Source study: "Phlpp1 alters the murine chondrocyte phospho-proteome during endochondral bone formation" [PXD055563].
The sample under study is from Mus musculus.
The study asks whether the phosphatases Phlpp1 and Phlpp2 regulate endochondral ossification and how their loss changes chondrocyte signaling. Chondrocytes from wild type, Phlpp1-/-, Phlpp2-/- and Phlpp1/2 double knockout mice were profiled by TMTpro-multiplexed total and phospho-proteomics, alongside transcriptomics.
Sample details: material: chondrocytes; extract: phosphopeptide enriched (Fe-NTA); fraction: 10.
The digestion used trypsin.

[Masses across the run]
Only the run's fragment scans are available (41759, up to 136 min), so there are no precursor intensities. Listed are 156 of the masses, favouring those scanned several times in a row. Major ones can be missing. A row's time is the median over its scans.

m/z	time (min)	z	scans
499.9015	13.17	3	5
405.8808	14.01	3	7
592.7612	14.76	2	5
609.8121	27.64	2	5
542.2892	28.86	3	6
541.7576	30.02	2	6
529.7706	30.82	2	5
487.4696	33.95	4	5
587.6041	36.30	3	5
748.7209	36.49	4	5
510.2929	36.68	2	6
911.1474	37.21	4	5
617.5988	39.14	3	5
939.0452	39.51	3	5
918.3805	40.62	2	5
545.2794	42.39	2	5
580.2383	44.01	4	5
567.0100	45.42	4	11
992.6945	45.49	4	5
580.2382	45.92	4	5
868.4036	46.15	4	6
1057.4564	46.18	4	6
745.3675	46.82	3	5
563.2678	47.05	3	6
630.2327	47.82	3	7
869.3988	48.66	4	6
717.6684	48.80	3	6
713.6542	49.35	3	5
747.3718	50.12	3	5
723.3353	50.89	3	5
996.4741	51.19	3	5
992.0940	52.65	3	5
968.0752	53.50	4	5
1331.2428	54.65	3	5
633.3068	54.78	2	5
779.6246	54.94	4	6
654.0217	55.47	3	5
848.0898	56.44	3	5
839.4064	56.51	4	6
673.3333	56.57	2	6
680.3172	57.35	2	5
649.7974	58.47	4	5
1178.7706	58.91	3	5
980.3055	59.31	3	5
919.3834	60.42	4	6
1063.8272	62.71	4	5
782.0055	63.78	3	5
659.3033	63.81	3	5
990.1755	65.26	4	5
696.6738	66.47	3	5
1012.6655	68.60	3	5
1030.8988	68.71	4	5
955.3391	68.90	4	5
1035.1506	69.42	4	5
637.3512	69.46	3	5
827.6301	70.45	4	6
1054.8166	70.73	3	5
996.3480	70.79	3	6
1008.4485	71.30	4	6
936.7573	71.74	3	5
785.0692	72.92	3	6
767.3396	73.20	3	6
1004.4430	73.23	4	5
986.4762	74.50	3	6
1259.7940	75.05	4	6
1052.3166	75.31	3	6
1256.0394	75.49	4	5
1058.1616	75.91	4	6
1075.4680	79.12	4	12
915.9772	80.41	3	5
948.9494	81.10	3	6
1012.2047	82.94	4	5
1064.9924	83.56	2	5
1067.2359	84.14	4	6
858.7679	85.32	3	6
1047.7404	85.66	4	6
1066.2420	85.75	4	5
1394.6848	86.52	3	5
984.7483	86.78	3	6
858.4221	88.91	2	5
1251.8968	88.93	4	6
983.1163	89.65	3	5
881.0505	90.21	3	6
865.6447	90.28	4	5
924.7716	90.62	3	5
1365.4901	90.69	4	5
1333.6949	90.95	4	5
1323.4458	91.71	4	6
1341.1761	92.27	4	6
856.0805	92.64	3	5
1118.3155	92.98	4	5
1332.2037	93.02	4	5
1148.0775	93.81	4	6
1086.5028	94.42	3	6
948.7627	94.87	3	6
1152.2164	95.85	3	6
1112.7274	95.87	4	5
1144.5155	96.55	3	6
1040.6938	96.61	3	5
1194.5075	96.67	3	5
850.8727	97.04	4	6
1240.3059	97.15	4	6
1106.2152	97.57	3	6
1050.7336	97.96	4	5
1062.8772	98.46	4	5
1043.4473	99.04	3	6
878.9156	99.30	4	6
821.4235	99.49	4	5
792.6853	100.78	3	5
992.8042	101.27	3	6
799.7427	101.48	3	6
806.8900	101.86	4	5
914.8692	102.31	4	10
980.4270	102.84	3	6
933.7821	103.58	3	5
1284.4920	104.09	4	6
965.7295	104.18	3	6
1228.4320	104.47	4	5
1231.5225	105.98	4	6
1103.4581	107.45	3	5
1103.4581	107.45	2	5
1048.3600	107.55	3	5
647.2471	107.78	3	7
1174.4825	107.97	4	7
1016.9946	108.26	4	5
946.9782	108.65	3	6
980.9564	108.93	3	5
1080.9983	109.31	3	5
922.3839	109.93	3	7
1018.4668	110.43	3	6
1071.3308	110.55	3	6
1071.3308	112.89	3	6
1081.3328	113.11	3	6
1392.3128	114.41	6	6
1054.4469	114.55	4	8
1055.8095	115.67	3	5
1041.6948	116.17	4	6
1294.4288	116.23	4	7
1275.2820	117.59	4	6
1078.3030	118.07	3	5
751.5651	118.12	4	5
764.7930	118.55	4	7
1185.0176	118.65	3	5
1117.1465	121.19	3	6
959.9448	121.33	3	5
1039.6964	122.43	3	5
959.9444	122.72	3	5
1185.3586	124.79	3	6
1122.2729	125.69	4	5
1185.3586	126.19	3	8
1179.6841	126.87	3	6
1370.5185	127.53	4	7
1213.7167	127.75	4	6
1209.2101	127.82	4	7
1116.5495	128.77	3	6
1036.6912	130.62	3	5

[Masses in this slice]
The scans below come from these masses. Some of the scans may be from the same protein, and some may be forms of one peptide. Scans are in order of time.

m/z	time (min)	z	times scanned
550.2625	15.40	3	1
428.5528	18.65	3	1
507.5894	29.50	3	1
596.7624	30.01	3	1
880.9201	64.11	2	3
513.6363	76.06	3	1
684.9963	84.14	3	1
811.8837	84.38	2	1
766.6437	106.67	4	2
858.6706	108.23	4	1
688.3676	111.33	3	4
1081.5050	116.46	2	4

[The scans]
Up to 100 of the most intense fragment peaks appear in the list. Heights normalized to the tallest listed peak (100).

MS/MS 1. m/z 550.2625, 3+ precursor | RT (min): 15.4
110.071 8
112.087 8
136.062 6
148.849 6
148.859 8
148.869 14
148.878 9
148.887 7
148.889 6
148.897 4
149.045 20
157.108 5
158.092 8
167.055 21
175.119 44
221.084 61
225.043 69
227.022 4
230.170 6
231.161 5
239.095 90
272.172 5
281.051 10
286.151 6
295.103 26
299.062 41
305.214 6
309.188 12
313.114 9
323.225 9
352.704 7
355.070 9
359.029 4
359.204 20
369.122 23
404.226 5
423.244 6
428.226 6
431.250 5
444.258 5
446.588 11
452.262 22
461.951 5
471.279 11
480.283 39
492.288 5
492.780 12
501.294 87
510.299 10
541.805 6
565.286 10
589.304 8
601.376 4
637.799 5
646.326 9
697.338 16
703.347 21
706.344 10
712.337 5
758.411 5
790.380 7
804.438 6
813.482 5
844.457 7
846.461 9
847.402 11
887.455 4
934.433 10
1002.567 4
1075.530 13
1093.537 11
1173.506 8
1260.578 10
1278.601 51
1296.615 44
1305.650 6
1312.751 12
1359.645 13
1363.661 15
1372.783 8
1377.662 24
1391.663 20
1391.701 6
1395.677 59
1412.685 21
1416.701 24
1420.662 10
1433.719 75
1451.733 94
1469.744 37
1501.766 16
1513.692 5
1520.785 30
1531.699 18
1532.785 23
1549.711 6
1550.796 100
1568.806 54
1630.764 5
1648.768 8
Candidates:
1) (+304.21)-RSS(+79.97)SGSGGGGATGAR - 60%
2) (+304.21)-RS(+79.97)SSGSGGGGATGAR - 25%
These differ only in where the modification sits.
Protein: CUE domain-containing protein 1 (Cuedc1, Q8R3V6)
Matched peaks (best match): 112.087 = immonium R-NH3, 157.108 = y1-H2O, 158.092 = y1-NH3, 175.119 = y1, 231.161 = b1²⁺, 286.151 = y3-NH3, 305.214 = intact tag, 309.188 = b3-H3PO4²⁺, 352.704 = b4-H3PO4²⁺, 404.226 = y4, 589.304 = y7, 646.326 = y8, 697.338 = b3-H2O, 703.347 = y9, 790.380 = y10, 847.402 = y11, 934.433 = y12, 1305.650 = b13-H3PO4, 1648.768 = parent

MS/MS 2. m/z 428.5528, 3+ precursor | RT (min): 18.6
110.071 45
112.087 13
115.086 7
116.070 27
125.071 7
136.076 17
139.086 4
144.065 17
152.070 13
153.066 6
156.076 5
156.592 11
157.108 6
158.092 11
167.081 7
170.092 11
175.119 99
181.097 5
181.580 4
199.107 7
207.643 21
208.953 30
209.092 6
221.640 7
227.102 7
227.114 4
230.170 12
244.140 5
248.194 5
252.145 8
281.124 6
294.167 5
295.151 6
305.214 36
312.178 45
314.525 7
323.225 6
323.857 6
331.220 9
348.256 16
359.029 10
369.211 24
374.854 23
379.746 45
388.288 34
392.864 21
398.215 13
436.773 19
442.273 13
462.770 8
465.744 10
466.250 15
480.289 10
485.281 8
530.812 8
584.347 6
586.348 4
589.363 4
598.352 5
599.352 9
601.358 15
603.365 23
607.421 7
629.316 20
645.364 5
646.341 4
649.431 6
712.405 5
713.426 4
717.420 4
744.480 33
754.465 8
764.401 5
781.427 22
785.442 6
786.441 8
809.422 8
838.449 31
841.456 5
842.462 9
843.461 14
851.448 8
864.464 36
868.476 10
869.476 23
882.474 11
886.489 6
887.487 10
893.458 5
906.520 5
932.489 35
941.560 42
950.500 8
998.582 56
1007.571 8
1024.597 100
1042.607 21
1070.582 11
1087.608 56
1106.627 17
Candidates:
1) (+42.01)-T(+79.97)TSQK(+304.21)HR - 50%
2) (+42.01)-TT(+79.97)SQK(+304.21)HR - 40%
3) (+42.01)-TTS(+79.97)QK(+304.21)HR - 5%
These differ only in where the modification sits.
Protein: Barrier-to-autointegration factor (Banf1, O54962)
Matched peaks (best match): 110.071 = immonium H, 112.087 = immonium R-NH3, 156.592 = y2²⁺, 157.108 = y1-H2O, 158.092 = y1-NH3, 175.119 = y1, 227.102 = b2-H3PO4, 294.167 = y2-H2O, 295.151 = y2-NH3, 305.214 = intact tag, 312.178 = y2, 436.773 = y4²⁺, 480.289 = y5²⁺, 530.812 = y6²⁺, 744.480 = y3, 941.560 = y5-H2O, 1042.607 = y6-H2O

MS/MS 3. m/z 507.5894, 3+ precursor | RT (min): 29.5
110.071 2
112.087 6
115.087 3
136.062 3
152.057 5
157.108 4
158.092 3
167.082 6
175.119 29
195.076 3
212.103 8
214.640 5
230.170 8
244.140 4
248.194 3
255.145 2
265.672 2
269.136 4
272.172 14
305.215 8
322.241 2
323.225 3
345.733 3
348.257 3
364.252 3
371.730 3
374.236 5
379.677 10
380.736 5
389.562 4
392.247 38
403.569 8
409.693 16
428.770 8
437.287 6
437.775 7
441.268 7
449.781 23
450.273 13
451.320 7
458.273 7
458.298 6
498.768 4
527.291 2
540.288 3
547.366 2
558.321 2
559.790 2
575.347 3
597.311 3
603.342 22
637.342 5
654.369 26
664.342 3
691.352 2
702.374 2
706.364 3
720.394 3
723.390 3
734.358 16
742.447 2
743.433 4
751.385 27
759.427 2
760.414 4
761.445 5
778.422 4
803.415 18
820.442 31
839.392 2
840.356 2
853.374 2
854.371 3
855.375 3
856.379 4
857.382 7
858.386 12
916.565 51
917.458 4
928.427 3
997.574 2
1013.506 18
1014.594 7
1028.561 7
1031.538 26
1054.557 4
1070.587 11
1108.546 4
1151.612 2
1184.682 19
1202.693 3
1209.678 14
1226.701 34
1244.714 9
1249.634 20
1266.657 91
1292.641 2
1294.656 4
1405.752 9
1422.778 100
Candidates:
1) (+304.21)-SPNPS(+79.97)PERPR - 99%
Protein: Centrosomal protein of 89 kDa (Cep89, Q9CZX2)
Matched peaks: 112.087 = immonium R-NH3, 157.108 = y1-H2O, 158.092 = y1-NH3, 175.119 = y1, 214.640 = y3²⁺, 255.145 = y2-NH3, 272.172 = y2, 305.215 = intact tag, 364.252 = a1, 392.247 = b1, 540.288 = y4-NH3, 575.347 = a3, 603.342 = b3, 637.342 = y5-NH3, 654.369 = y5, 723.390 = y6-H3PO4, 820.442 = y7-H3PO4, 1031.538 = y9-H3PO4, 1151.612 = b8-H3PO4

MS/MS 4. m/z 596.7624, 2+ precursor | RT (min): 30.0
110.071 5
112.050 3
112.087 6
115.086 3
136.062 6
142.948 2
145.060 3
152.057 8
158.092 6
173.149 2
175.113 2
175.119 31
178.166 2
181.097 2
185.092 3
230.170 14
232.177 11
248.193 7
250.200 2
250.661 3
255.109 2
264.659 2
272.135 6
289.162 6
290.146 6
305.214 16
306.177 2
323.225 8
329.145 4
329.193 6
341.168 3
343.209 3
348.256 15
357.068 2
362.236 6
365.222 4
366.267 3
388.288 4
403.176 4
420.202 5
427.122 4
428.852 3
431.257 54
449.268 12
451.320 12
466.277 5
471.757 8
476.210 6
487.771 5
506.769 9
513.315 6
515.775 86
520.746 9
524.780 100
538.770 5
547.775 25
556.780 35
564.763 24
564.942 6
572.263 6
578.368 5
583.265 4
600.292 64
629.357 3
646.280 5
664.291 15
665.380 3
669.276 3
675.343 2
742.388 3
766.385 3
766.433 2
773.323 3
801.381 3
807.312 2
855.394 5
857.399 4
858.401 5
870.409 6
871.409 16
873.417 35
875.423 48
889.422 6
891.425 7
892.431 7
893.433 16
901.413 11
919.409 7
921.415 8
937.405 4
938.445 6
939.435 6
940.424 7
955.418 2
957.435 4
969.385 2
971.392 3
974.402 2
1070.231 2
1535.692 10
Candidates:
1) (+304.21)-GS(+79.97)PM(+15.99)MNR - 99%
Protein: Nuclear receptor corepressor 1 (Ncor1, Q60974)
Matched peaks: 112.087 = immonium R-NH3, 158.092 = y1-NH3, 175.119 = y1, 272.135 = y2-NH3, 289.162 = y2, 305.214 = intact tag, 362.236 = b1, 403.176 = y3-NH3, 420.202 = y3, 431.257 = b2-H3PO4, 547.775 = parent-H3PO4²⁺, 564.763 = parent-CH4SO²⁺, 600.292 = y5-CH4SO, 664.291 = y5, 675.343 = b4-H3PO4, 773.323 = b4

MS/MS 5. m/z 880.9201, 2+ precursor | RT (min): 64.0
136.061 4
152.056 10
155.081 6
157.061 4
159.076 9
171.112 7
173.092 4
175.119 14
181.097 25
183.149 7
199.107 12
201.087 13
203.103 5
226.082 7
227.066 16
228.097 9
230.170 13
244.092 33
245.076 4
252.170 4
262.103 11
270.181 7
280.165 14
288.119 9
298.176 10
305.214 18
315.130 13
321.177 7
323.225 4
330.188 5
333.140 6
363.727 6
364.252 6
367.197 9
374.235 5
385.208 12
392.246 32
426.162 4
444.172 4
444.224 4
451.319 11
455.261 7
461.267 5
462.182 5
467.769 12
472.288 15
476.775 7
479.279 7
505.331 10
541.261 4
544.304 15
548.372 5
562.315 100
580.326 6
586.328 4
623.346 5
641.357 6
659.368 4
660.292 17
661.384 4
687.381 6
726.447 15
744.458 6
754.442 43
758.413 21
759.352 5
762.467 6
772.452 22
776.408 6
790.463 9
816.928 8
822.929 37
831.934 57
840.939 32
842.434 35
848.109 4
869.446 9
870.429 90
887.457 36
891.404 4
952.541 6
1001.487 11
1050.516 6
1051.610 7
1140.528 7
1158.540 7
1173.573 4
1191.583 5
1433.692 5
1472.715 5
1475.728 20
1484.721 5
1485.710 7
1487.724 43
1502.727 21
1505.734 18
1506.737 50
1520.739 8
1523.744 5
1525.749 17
Candidates:
1) (+304.21)-SLS(+79.97)SDEATNPISR - 65%
2) (+304.21)-SLSS(+79.97)DEATNPISR - 35%
These differ only in where the modification sits.
Protein: FMR1-interacting protein NUFIP2 (Nufip2, Q5F2E7)
Matched peaks (best match): 175.119 = y1, 280.165 = int PIS-H2O, 298.176 = int PIS, 305.214 = intact tag, 364.252 = a1, 392.246 = b1, 455.261 = y4-NH3, 472.288 = y4, 505.331 = b2, 586.328 = y5, 661.384 = b4-H3PO4, 687.381 = y6, 758.413 = y7, 759.352 = b4, 776.408 = b5-H3PO4, 831.934 = parent-H3PO4²⁺, 869.446 = y8-H2O, 870.429 = y8-NH3, 887.457 = y8, 1158.540 = y11-H3PO4, 1191.583 = b9-H3PO4

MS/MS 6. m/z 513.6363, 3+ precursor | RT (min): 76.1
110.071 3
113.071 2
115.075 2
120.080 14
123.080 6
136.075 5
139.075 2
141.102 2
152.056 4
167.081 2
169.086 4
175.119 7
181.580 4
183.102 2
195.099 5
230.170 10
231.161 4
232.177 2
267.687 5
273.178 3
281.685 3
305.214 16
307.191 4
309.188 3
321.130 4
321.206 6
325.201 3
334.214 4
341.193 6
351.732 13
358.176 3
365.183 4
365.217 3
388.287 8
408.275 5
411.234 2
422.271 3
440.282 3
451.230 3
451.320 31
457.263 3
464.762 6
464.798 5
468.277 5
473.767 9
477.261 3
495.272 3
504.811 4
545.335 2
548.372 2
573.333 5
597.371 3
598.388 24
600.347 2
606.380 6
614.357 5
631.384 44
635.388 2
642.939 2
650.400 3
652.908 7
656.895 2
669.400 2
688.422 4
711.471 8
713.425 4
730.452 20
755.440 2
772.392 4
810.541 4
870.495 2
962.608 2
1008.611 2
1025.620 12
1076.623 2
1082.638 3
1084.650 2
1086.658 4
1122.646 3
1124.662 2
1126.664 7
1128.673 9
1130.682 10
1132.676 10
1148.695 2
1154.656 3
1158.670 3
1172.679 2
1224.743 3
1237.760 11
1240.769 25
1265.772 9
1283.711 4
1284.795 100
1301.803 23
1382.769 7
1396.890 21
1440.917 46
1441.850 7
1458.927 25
Candidates:
1) (+304.21)-RTS(+79.97)VLFK(+304.21) - 98%
Protein: Bromodomain and PHD finger-containing protein 3 (Brpf3, B2KF05)
Matched peaks: 120.080 = immonium F, 231.161 = b1²⁺, 281.685 = b2²⁺, 305.214 = intact tag, 365.183 = b3²⁺, 422.271 = b5-H3PO4²⁺, 440.282 = y5-H3PO4²⁺, 451.320 = y1, 545.335 = b2-NH3, 598.388 = y2, 631.384 = b3-H3PO4, 711.471 = y3, 730.452 = b4-H3PO4, 810.541 = y4

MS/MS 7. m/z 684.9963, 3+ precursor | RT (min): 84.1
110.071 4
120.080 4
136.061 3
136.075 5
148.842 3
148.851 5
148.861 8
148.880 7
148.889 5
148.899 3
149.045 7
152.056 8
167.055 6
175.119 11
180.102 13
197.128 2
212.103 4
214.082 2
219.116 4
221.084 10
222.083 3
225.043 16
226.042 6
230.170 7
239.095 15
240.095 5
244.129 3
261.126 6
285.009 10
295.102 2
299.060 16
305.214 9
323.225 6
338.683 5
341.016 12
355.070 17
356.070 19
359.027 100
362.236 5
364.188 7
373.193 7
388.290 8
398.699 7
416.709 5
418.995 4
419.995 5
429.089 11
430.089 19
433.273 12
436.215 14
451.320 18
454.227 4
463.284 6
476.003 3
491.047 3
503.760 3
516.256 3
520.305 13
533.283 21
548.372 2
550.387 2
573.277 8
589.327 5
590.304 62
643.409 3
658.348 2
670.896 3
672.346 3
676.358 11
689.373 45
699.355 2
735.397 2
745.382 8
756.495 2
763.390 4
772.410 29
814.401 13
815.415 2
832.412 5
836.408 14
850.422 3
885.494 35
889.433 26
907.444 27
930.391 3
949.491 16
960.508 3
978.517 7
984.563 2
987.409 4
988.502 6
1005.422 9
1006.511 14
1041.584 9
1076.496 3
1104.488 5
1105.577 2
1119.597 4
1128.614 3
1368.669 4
Candidates:
1) (+304.21)-GTGS(+79.97)SSSGVLM(+15.99)VGPNFR - 60%
2) (+304.21)-GTGSS(+79.97)SSGVLM(+15.99)VGPNFR - 35%
These differ only in where the modification sits.
Protein: Casein kinase I isoform gamma-3 (Csnk1g3, Q8C4X2)
Matched peaks (best match): 120.080 = immonium F, 175.119 = y1, 244.129 = int SGV, 305.214 = intact tag, 362.236 = b1, 463.284 = b2, 516.256 = y4-NH3, 520.305 = b3, 533.283 = y4, 573.277 = y5-NH3, 589.327 = b4-H3PO4, 590.304 = y5, 672.346 = y6-NH3, 676.358 = b5-H3PO4, 689.373 = y6, 763.390 = b6-H3PO4, 772.410 = y7-CH4SO, 836.408 = y7, 850.422 = b7-H3PO4, 885.494 = y8-CH4SO, 907.444 = b8-H3PO4, 930.391 = b7-H2O, 949.491 = y8, 984.563 = y9-CH4SO, 987.409 = b8-H2O, 1005.422 = b8, 1006.511 = b9-H3PO4, 1041.584 = y10-CH4SO, 1076.496 = a9, 1104.488 = b9, 1105.577 = y10, 1119.597 = b10-H3PO4, 1128.614 = y11-CH4SO

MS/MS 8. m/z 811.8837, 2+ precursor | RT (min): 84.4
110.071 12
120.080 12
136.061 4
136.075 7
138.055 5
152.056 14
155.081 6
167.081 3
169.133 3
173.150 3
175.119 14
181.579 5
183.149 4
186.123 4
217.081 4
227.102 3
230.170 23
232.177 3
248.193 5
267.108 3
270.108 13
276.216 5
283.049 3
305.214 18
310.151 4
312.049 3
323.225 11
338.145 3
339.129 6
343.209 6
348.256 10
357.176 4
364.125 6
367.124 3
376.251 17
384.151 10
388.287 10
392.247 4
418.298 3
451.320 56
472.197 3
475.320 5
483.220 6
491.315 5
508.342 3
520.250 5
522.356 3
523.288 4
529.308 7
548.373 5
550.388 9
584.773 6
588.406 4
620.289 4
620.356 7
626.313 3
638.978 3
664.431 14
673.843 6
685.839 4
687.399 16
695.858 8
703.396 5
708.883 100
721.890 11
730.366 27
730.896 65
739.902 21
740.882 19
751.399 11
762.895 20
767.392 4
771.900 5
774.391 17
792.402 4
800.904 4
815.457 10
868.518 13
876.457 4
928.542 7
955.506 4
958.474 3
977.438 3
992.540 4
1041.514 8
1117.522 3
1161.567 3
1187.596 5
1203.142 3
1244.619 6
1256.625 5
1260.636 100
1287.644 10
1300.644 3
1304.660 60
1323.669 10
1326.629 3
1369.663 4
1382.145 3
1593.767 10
Candidates:
1) (+304.21)-AM(+15.99)LDQLMGTS(+79.97)R - 55%
2) (+304.21)-AM(+15.99)LDQLMGT(+79.97)SR - 35%
These differ only in where the modification sits.
Protein: Putative RNA-binding protein Luc7-like 2 (Luc7l2, Q7TNC4)
Matched peaks (best match): 175.119 = y1, 305.214 = intact tag, 348.256 = a1, 376.251 = b1, 523.288 = b2, 687.399 = b4-CH4SO, 751.399 = b4, 762.895 = parent-H3PO4²⁺, 774.391 = y7-H3PO4, 815.457 = b5-CH4SO, 928.542 = b6-CH4SO, 992.540 = b6

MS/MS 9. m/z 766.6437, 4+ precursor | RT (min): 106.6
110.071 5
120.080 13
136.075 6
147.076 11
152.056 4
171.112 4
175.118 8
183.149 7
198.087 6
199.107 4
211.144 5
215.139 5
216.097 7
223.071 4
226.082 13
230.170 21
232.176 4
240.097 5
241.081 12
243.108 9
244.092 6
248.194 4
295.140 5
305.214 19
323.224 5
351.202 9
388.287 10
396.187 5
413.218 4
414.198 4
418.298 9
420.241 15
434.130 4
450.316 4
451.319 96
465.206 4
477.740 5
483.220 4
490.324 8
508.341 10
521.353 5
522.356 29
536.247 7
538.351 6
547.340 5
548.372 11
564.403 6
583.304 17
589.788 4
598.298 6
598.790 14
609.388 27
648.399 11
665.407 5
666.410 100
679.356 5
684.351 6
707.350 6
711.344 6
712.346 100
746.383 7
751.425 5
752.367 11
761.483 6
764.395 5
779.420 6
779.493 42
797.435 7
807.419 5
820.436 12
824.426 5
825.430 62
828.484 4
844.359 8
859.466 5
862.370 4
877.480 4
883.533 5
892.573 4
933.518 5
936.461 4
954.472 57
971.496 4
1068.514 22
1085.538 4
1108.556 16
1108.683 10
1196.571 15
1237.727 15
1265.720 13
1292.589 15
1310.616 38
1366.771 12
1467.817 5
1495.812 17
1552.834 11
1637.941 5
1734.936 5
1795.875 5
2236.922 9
Candidates:
1) (+304.21)-DYEIENQNPLAS(+79.97)PTNTLLGSAK(+304.21) - 85%
2) (+304.21)-DYEIENQNPLASPT(+79.97)NTLLGSAK(+304.21) - 10%
These differ only in where the modification sits.
Protein: FMR1-interacting protein NUFIP2 (Nufip2, Q5F2E7)
Matched peaks (best match): 136.075 = immonium Y, 171.112 = int LG, 183.149 = int PL-CO, 198.087 = int TN-H2O, 199.107 = int PT, 211.144 = int PL, 215.139 = int TL, 216.097 = int TN, 226.082 = int EN-H2O, 243.108 = int NQ, 244.092 = int EN, 305.214 = intact tag, 414.198 = int PTNT, 420.241 = b1, 451.319 = y1, 522.356 = y2, 583.304 = b2, 609.388 = y3, 648.399 = y4-H2O, 666.410 = y4, 684.351 = a3, 712.346 = b3, 761.483 = y5-H2O, 779.493 = y5, 797.435 = a4, 807.419 = b4-H2O, 820.436 = y13-NH3²⁺, 825.430 = b4, 828.484 = y14-H3PO4²⁺, 877.480 = y14²⁺, 892.573 = y6, 936.461 = b5-H2O, 954.472 = b5, 1068.514 = b6, 1196.571 = b7, 1310.616 = b8

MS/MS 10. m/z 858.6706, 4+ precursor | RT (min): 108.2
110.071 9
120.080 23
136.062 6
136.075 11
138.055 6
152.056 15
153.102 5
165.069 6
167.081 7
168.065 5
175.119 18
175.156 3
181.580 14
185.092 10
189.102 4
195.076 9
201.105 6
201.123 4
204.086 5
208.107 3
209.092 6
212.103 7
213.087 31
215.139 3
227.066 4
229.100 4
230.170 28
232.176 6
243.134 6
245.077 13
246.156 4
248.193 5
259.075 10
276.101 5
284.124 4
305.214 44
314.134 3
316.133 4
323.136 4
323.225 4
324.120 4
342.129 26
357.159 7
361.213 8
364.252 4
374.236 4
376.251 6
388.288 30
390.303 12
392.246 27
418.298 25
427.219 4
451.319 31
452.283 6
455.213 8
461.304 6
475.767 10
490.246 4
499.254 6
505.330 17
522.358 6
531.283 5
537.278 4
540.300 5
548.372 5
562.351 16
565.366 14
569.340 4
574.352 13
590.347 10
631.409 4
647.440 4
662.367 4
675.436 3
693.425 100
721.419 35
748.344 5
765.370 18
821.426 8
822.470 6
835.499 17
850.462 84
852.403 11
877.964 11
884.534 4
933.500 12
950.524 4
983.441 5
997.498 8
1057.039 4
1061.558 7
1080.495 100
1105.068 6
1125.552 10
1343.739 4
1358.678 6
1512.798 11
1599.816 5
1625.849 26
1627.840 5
Candidates:
1) (+304.21)-SLS(+79.97)FEM(+15.99)QPDELLEK(+304.21)PMSPMQYAR - 99%
Protein: Influenza virus NS1A-binding protein homolog (Ivns1abp, Q920Q8)
Matched peaks: 120.080 = immonium F, 136.075 = immonium Y, 175.119 = y1, 246.156 = y2, 305.214 = intact tag, 316.133 = int PMS, 324.120 = int PDE-H2O, 342.129 = int PDE, 357.159 = int PMQ, 364.252 = a1, 392.246 = b1, 455.213 = int PDEL, 505.330 = b2, 537.278 = y4, 574.352 = b3-H3PO4, 675.436 = int LEK(+304.21), 721.419 = b4-H3PO4, 748.344 = y6-NH3, 765.370 = y6, 821.426 = y11²⁺, 850.462 = b5-H3PO4, 852.403 = y7, 877.964 = y12²⁺, 983.441 = y8, 997.498 = b6-H3PO4, 1080.495 = y9, 1105.068 = y16²⁺, 1125.552 = b7-H3PO4, 1512.798 = y10

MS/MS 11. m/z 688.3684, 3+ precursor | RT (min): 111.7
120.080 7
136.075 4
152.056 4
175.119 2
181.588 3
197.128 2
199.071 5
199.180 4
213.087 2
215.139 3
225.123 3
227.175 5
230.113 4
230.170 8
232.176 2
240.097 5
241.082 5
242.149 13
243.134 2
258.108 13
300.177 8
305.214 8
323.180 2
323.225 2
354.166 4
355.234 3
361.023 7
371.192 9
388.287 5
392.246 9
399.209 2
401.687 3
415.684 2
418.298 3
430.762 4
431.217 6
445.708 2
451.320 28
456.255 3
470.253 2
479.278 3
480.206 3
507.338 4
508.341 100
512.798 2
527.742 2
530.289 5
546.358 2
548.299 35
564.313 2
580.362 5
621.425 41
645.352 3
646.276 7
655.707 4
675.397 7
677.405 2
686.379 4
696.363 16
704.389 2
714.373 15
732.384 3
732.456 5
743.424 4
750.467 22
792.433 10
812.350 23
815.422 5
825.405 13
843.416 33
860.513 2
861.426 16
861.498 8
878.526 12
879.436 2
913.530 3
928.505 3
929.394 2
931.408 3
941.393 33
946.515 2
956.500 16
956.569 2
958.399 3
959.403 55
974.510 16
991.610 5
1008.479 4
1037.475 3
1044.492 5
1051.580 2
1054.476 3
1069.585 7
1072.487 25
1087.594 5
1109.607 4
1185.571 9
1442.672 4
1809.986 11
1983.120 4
Candidates:
1) (+304.21)-SSS(+79.97)PSEILQELGK(+304.21) - 98%
Protein: Glutaminase kidney isoform, mitochondrial (Gls, D3Z7P3)
Matched peaks: 199.180 = int IL-CO, 215.139 = int EI-CO, 225.123 = int EI-H2O, 227.175 = int IL, 230.113 = int QE-CO, 240.097 = int QE-H2O, 242.149 = int LQ, 243.134 = int EI, 258.108 = int QE, 305.214 = intact tag, 355.234 = int ILQ, 371.192 = int LQE, 392.246 = b1, 430.762 = y5-H2O²⁺, 451.320 = y1, 479.278 = b2, 508.341 = y2, 548.299 = b3-H3PO4, 621.425 = y3, 645.352 = b4-H3PO4, 646.276 = b3, 655.707 = parent-H3PO4³⁺, 732.384 = b5-H3PO4, 732.456 = y4-H2O, 750.467 = y4, 812.350 = b5-H2O, 860.513 = y5-H2O, 861.426 = b6-H3PO4, 861.498 = y5-NH3, 878.526 = y5, 931.408 = a6, 941.393 = b6-H2O, 959.403 = b6, 974.510 = b7-H3PO4, 991.610 = y6, 1044.492 = a7, 1054.476 = b7-H2O, 1072.487 = b7, 1087.594 = b8-H3PO4, 1185.571 = b8, 1442.672 = b10

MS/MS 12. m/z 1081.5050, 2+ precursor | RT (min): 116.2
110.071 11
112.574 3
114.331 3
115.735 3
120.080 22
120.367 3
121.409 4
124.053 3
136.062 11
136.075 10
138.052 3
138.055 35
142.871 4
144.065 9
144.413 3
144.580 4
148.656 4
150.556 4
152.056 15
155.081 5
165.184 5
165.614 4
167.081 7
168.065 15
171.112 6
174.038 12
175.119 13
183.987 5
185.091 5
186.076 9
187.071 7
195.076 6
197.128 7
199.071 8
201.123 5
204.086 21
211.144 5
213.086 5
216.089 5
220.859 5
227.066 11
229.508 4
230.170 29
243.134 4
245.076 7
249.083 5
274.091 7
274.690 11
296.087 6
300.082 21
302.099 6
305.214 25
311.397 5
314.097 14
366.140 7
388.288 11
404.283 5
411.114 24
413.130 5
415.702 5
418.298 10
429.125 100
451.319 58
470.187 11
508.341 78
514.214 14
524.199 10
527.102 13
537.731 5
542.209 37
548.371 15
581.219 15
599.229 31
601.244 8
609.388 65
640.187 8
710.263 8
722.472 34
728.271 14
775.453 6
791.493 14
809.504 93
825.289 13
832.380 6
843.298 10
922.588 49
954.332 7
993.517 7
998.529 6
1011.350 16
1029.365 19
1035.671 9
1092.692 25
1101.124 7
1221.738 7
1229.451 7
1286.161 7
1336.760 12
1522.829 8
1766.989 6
Candidates:
1) (+42.01)-SDS(+79.97)DLGEDEGLLSLTGK(+304.21) - 90%
2) (+42.01)-S(+79.97)DSDLGEDEGLLSLTGK(+304.21) - 5%
These differ only in where the modification sits.
Protein: Homeobox protein TGIF2 (Tgif2, Q8C0Y1)
Matched peaks (best match): 171.112 = int LG, 187.071 = int GE, 201.123 = int LS, 227.066 = b2-H2O, 245.076 = b2, 302.099 = int GED, 305.214 = intact tag, 314.097 = b3-H3PO4, 429.125 = b4-H3PO4, 451.319 = y1, 508.341 = y2, 527.102 = b4, 542.209 = b5-H3PO4, 599.229 = b6-H3PO4, 609.388 = y3, 640.187 = b5, 722.472 = y4, 728.271 = b7-H3PO4, 791.493 = y5-H2O, 809.504 = y5, 843.298 = b8-H3PO4, 922.588 = y6, 1029.365 = b10-H3PO4, 1035.671 = y7, 1092.692 = y8, 1221.738 = y9, 1336.760 = y10, 1522.829 = y12

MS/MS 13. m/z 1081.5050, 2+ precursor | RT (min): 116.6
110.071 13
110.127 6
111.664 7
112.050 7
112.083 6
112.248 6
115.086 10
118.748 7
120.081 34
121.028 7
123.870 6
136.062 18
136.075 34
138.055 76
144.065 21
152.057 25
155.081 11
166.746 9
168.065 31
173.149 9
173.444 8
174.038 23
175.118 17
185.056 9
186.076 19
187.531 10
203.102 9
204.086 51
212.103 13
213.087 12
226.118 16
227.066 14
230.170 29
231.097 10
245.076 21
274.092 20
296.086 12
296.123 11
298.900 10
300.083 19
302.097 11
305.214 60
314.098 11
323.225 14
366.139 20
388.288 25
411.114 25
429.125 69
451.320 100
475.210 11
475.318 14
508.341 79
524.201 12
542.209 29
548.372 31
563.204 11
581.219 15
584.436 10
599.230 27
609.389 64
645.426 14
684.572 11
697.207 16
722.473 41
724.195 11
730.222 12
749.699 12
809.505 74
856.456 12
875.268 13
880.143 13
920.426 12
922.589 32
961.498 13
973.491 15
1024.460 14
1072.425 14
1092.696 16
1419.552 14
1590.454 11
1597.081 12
The same precursor as scan 12 and at about the same time. The peaks in common include scan 12's b2, y1, y2, y3, y4, y5, y6 and y8.
Candidates:
1) (+42.01)-SDS(+79.97)DLGEDEGLLSLTGK(+304.21) - 75%
2) (+42.01)-S(+79.97)DSDLGEDEGLLSLTGK(+304.21) - 25%
These differ only in where the modification sits.
Protein: Homeobox protein TGIF2 (Tgif2, Q8C0Y1)
Matched peaks (best match): 227.066 = b2-H2O, 245.076 = b2, 302.097 = int GED, 305.214 = intact tag, 314.098 = b3-H3PO4, 429.125 = b4-H3PO4, 451.320 = y1, 508.341 = y2, 542.209 = b5-H3PO4, 599.230 = b6-H3PO4, 609.389 = y3, 697.207 = b6, 722.473 = y4, 809.505 = y5, 922.589 = y6, 1092.696 = y8

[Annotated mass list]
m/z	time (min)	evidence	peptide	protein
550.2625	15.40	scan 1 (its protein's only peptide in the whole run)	(+304.21)-RSS(+79.97)SGSGGGGATGAR (site uncertain)	Cuedc1 (rests on one peptide)
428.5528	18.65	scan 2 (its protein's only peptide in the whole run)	(+42.01)-T(+79.97)TSQK(+304.21)HR (site uncertain)	Banf1 (rests on one peptide)
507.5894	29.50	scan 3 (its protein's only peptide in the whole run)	(+304.21)-SPNPS(+79.97)PERPR	Cep89 (rests on one peptide)
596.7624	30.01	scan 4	(+304.21)-GS(+79.97)PM(+15.99)MNR	Ncor1
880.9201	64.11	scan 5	(+304.21)-SLS(+79.97)SDEATNPISR (site uncertain)	Nufip2
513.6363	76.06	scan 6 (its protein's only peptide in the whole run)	(+304.21)-RTS(+79.97)VLFK(+304.21)	Brpf3 (rests on one peptide)
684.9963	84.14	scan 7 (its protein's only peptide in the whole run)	(+304.21)-GTGS(+79.97)SSSGVLM(+15.99)VGPNFR (site uncertain)	Csnk1g3 (rests on one peptide)
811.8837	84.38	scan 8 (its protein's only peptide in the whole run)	(+304.21)-AM(+15.99)LDQLMGTS(+79.97)R (site uncertain)	Luc7l2 (rests on one peptide)
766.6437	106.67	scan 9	(+304.21)-DYEIENQNPLAS(+79.97)PTNTLLGSAK(+304.21) (site uncertain)	Nufip2
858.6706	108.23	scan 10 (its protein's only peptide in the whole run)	(+304.21)-SLS(+79.97)FEM(+15.99)QPDELLEK(+304.21)PMSPMQYAR	Ivns1abp (rests on one peptide)
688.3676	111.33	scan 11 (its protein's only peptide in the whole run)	(+304.21)-SSS(+79.97)PSEILQELGK(+304.21)	Gls (rests on one peptide)
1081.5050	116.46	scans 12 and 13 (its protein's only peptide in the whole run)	(+42.01)-SDS(+79.97)DLGEDEGLLSLTGK(+304.21) (site uncertain)	Tgif2 (rests on one peptide)

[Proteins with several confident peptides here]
- Scans 5 and 9: 2 peptides of FMR1-interacting protein NUFIP2 (Nufip2, Q5F2E7). These scans cover residues 111-123 and 615-636 of its 692 residues.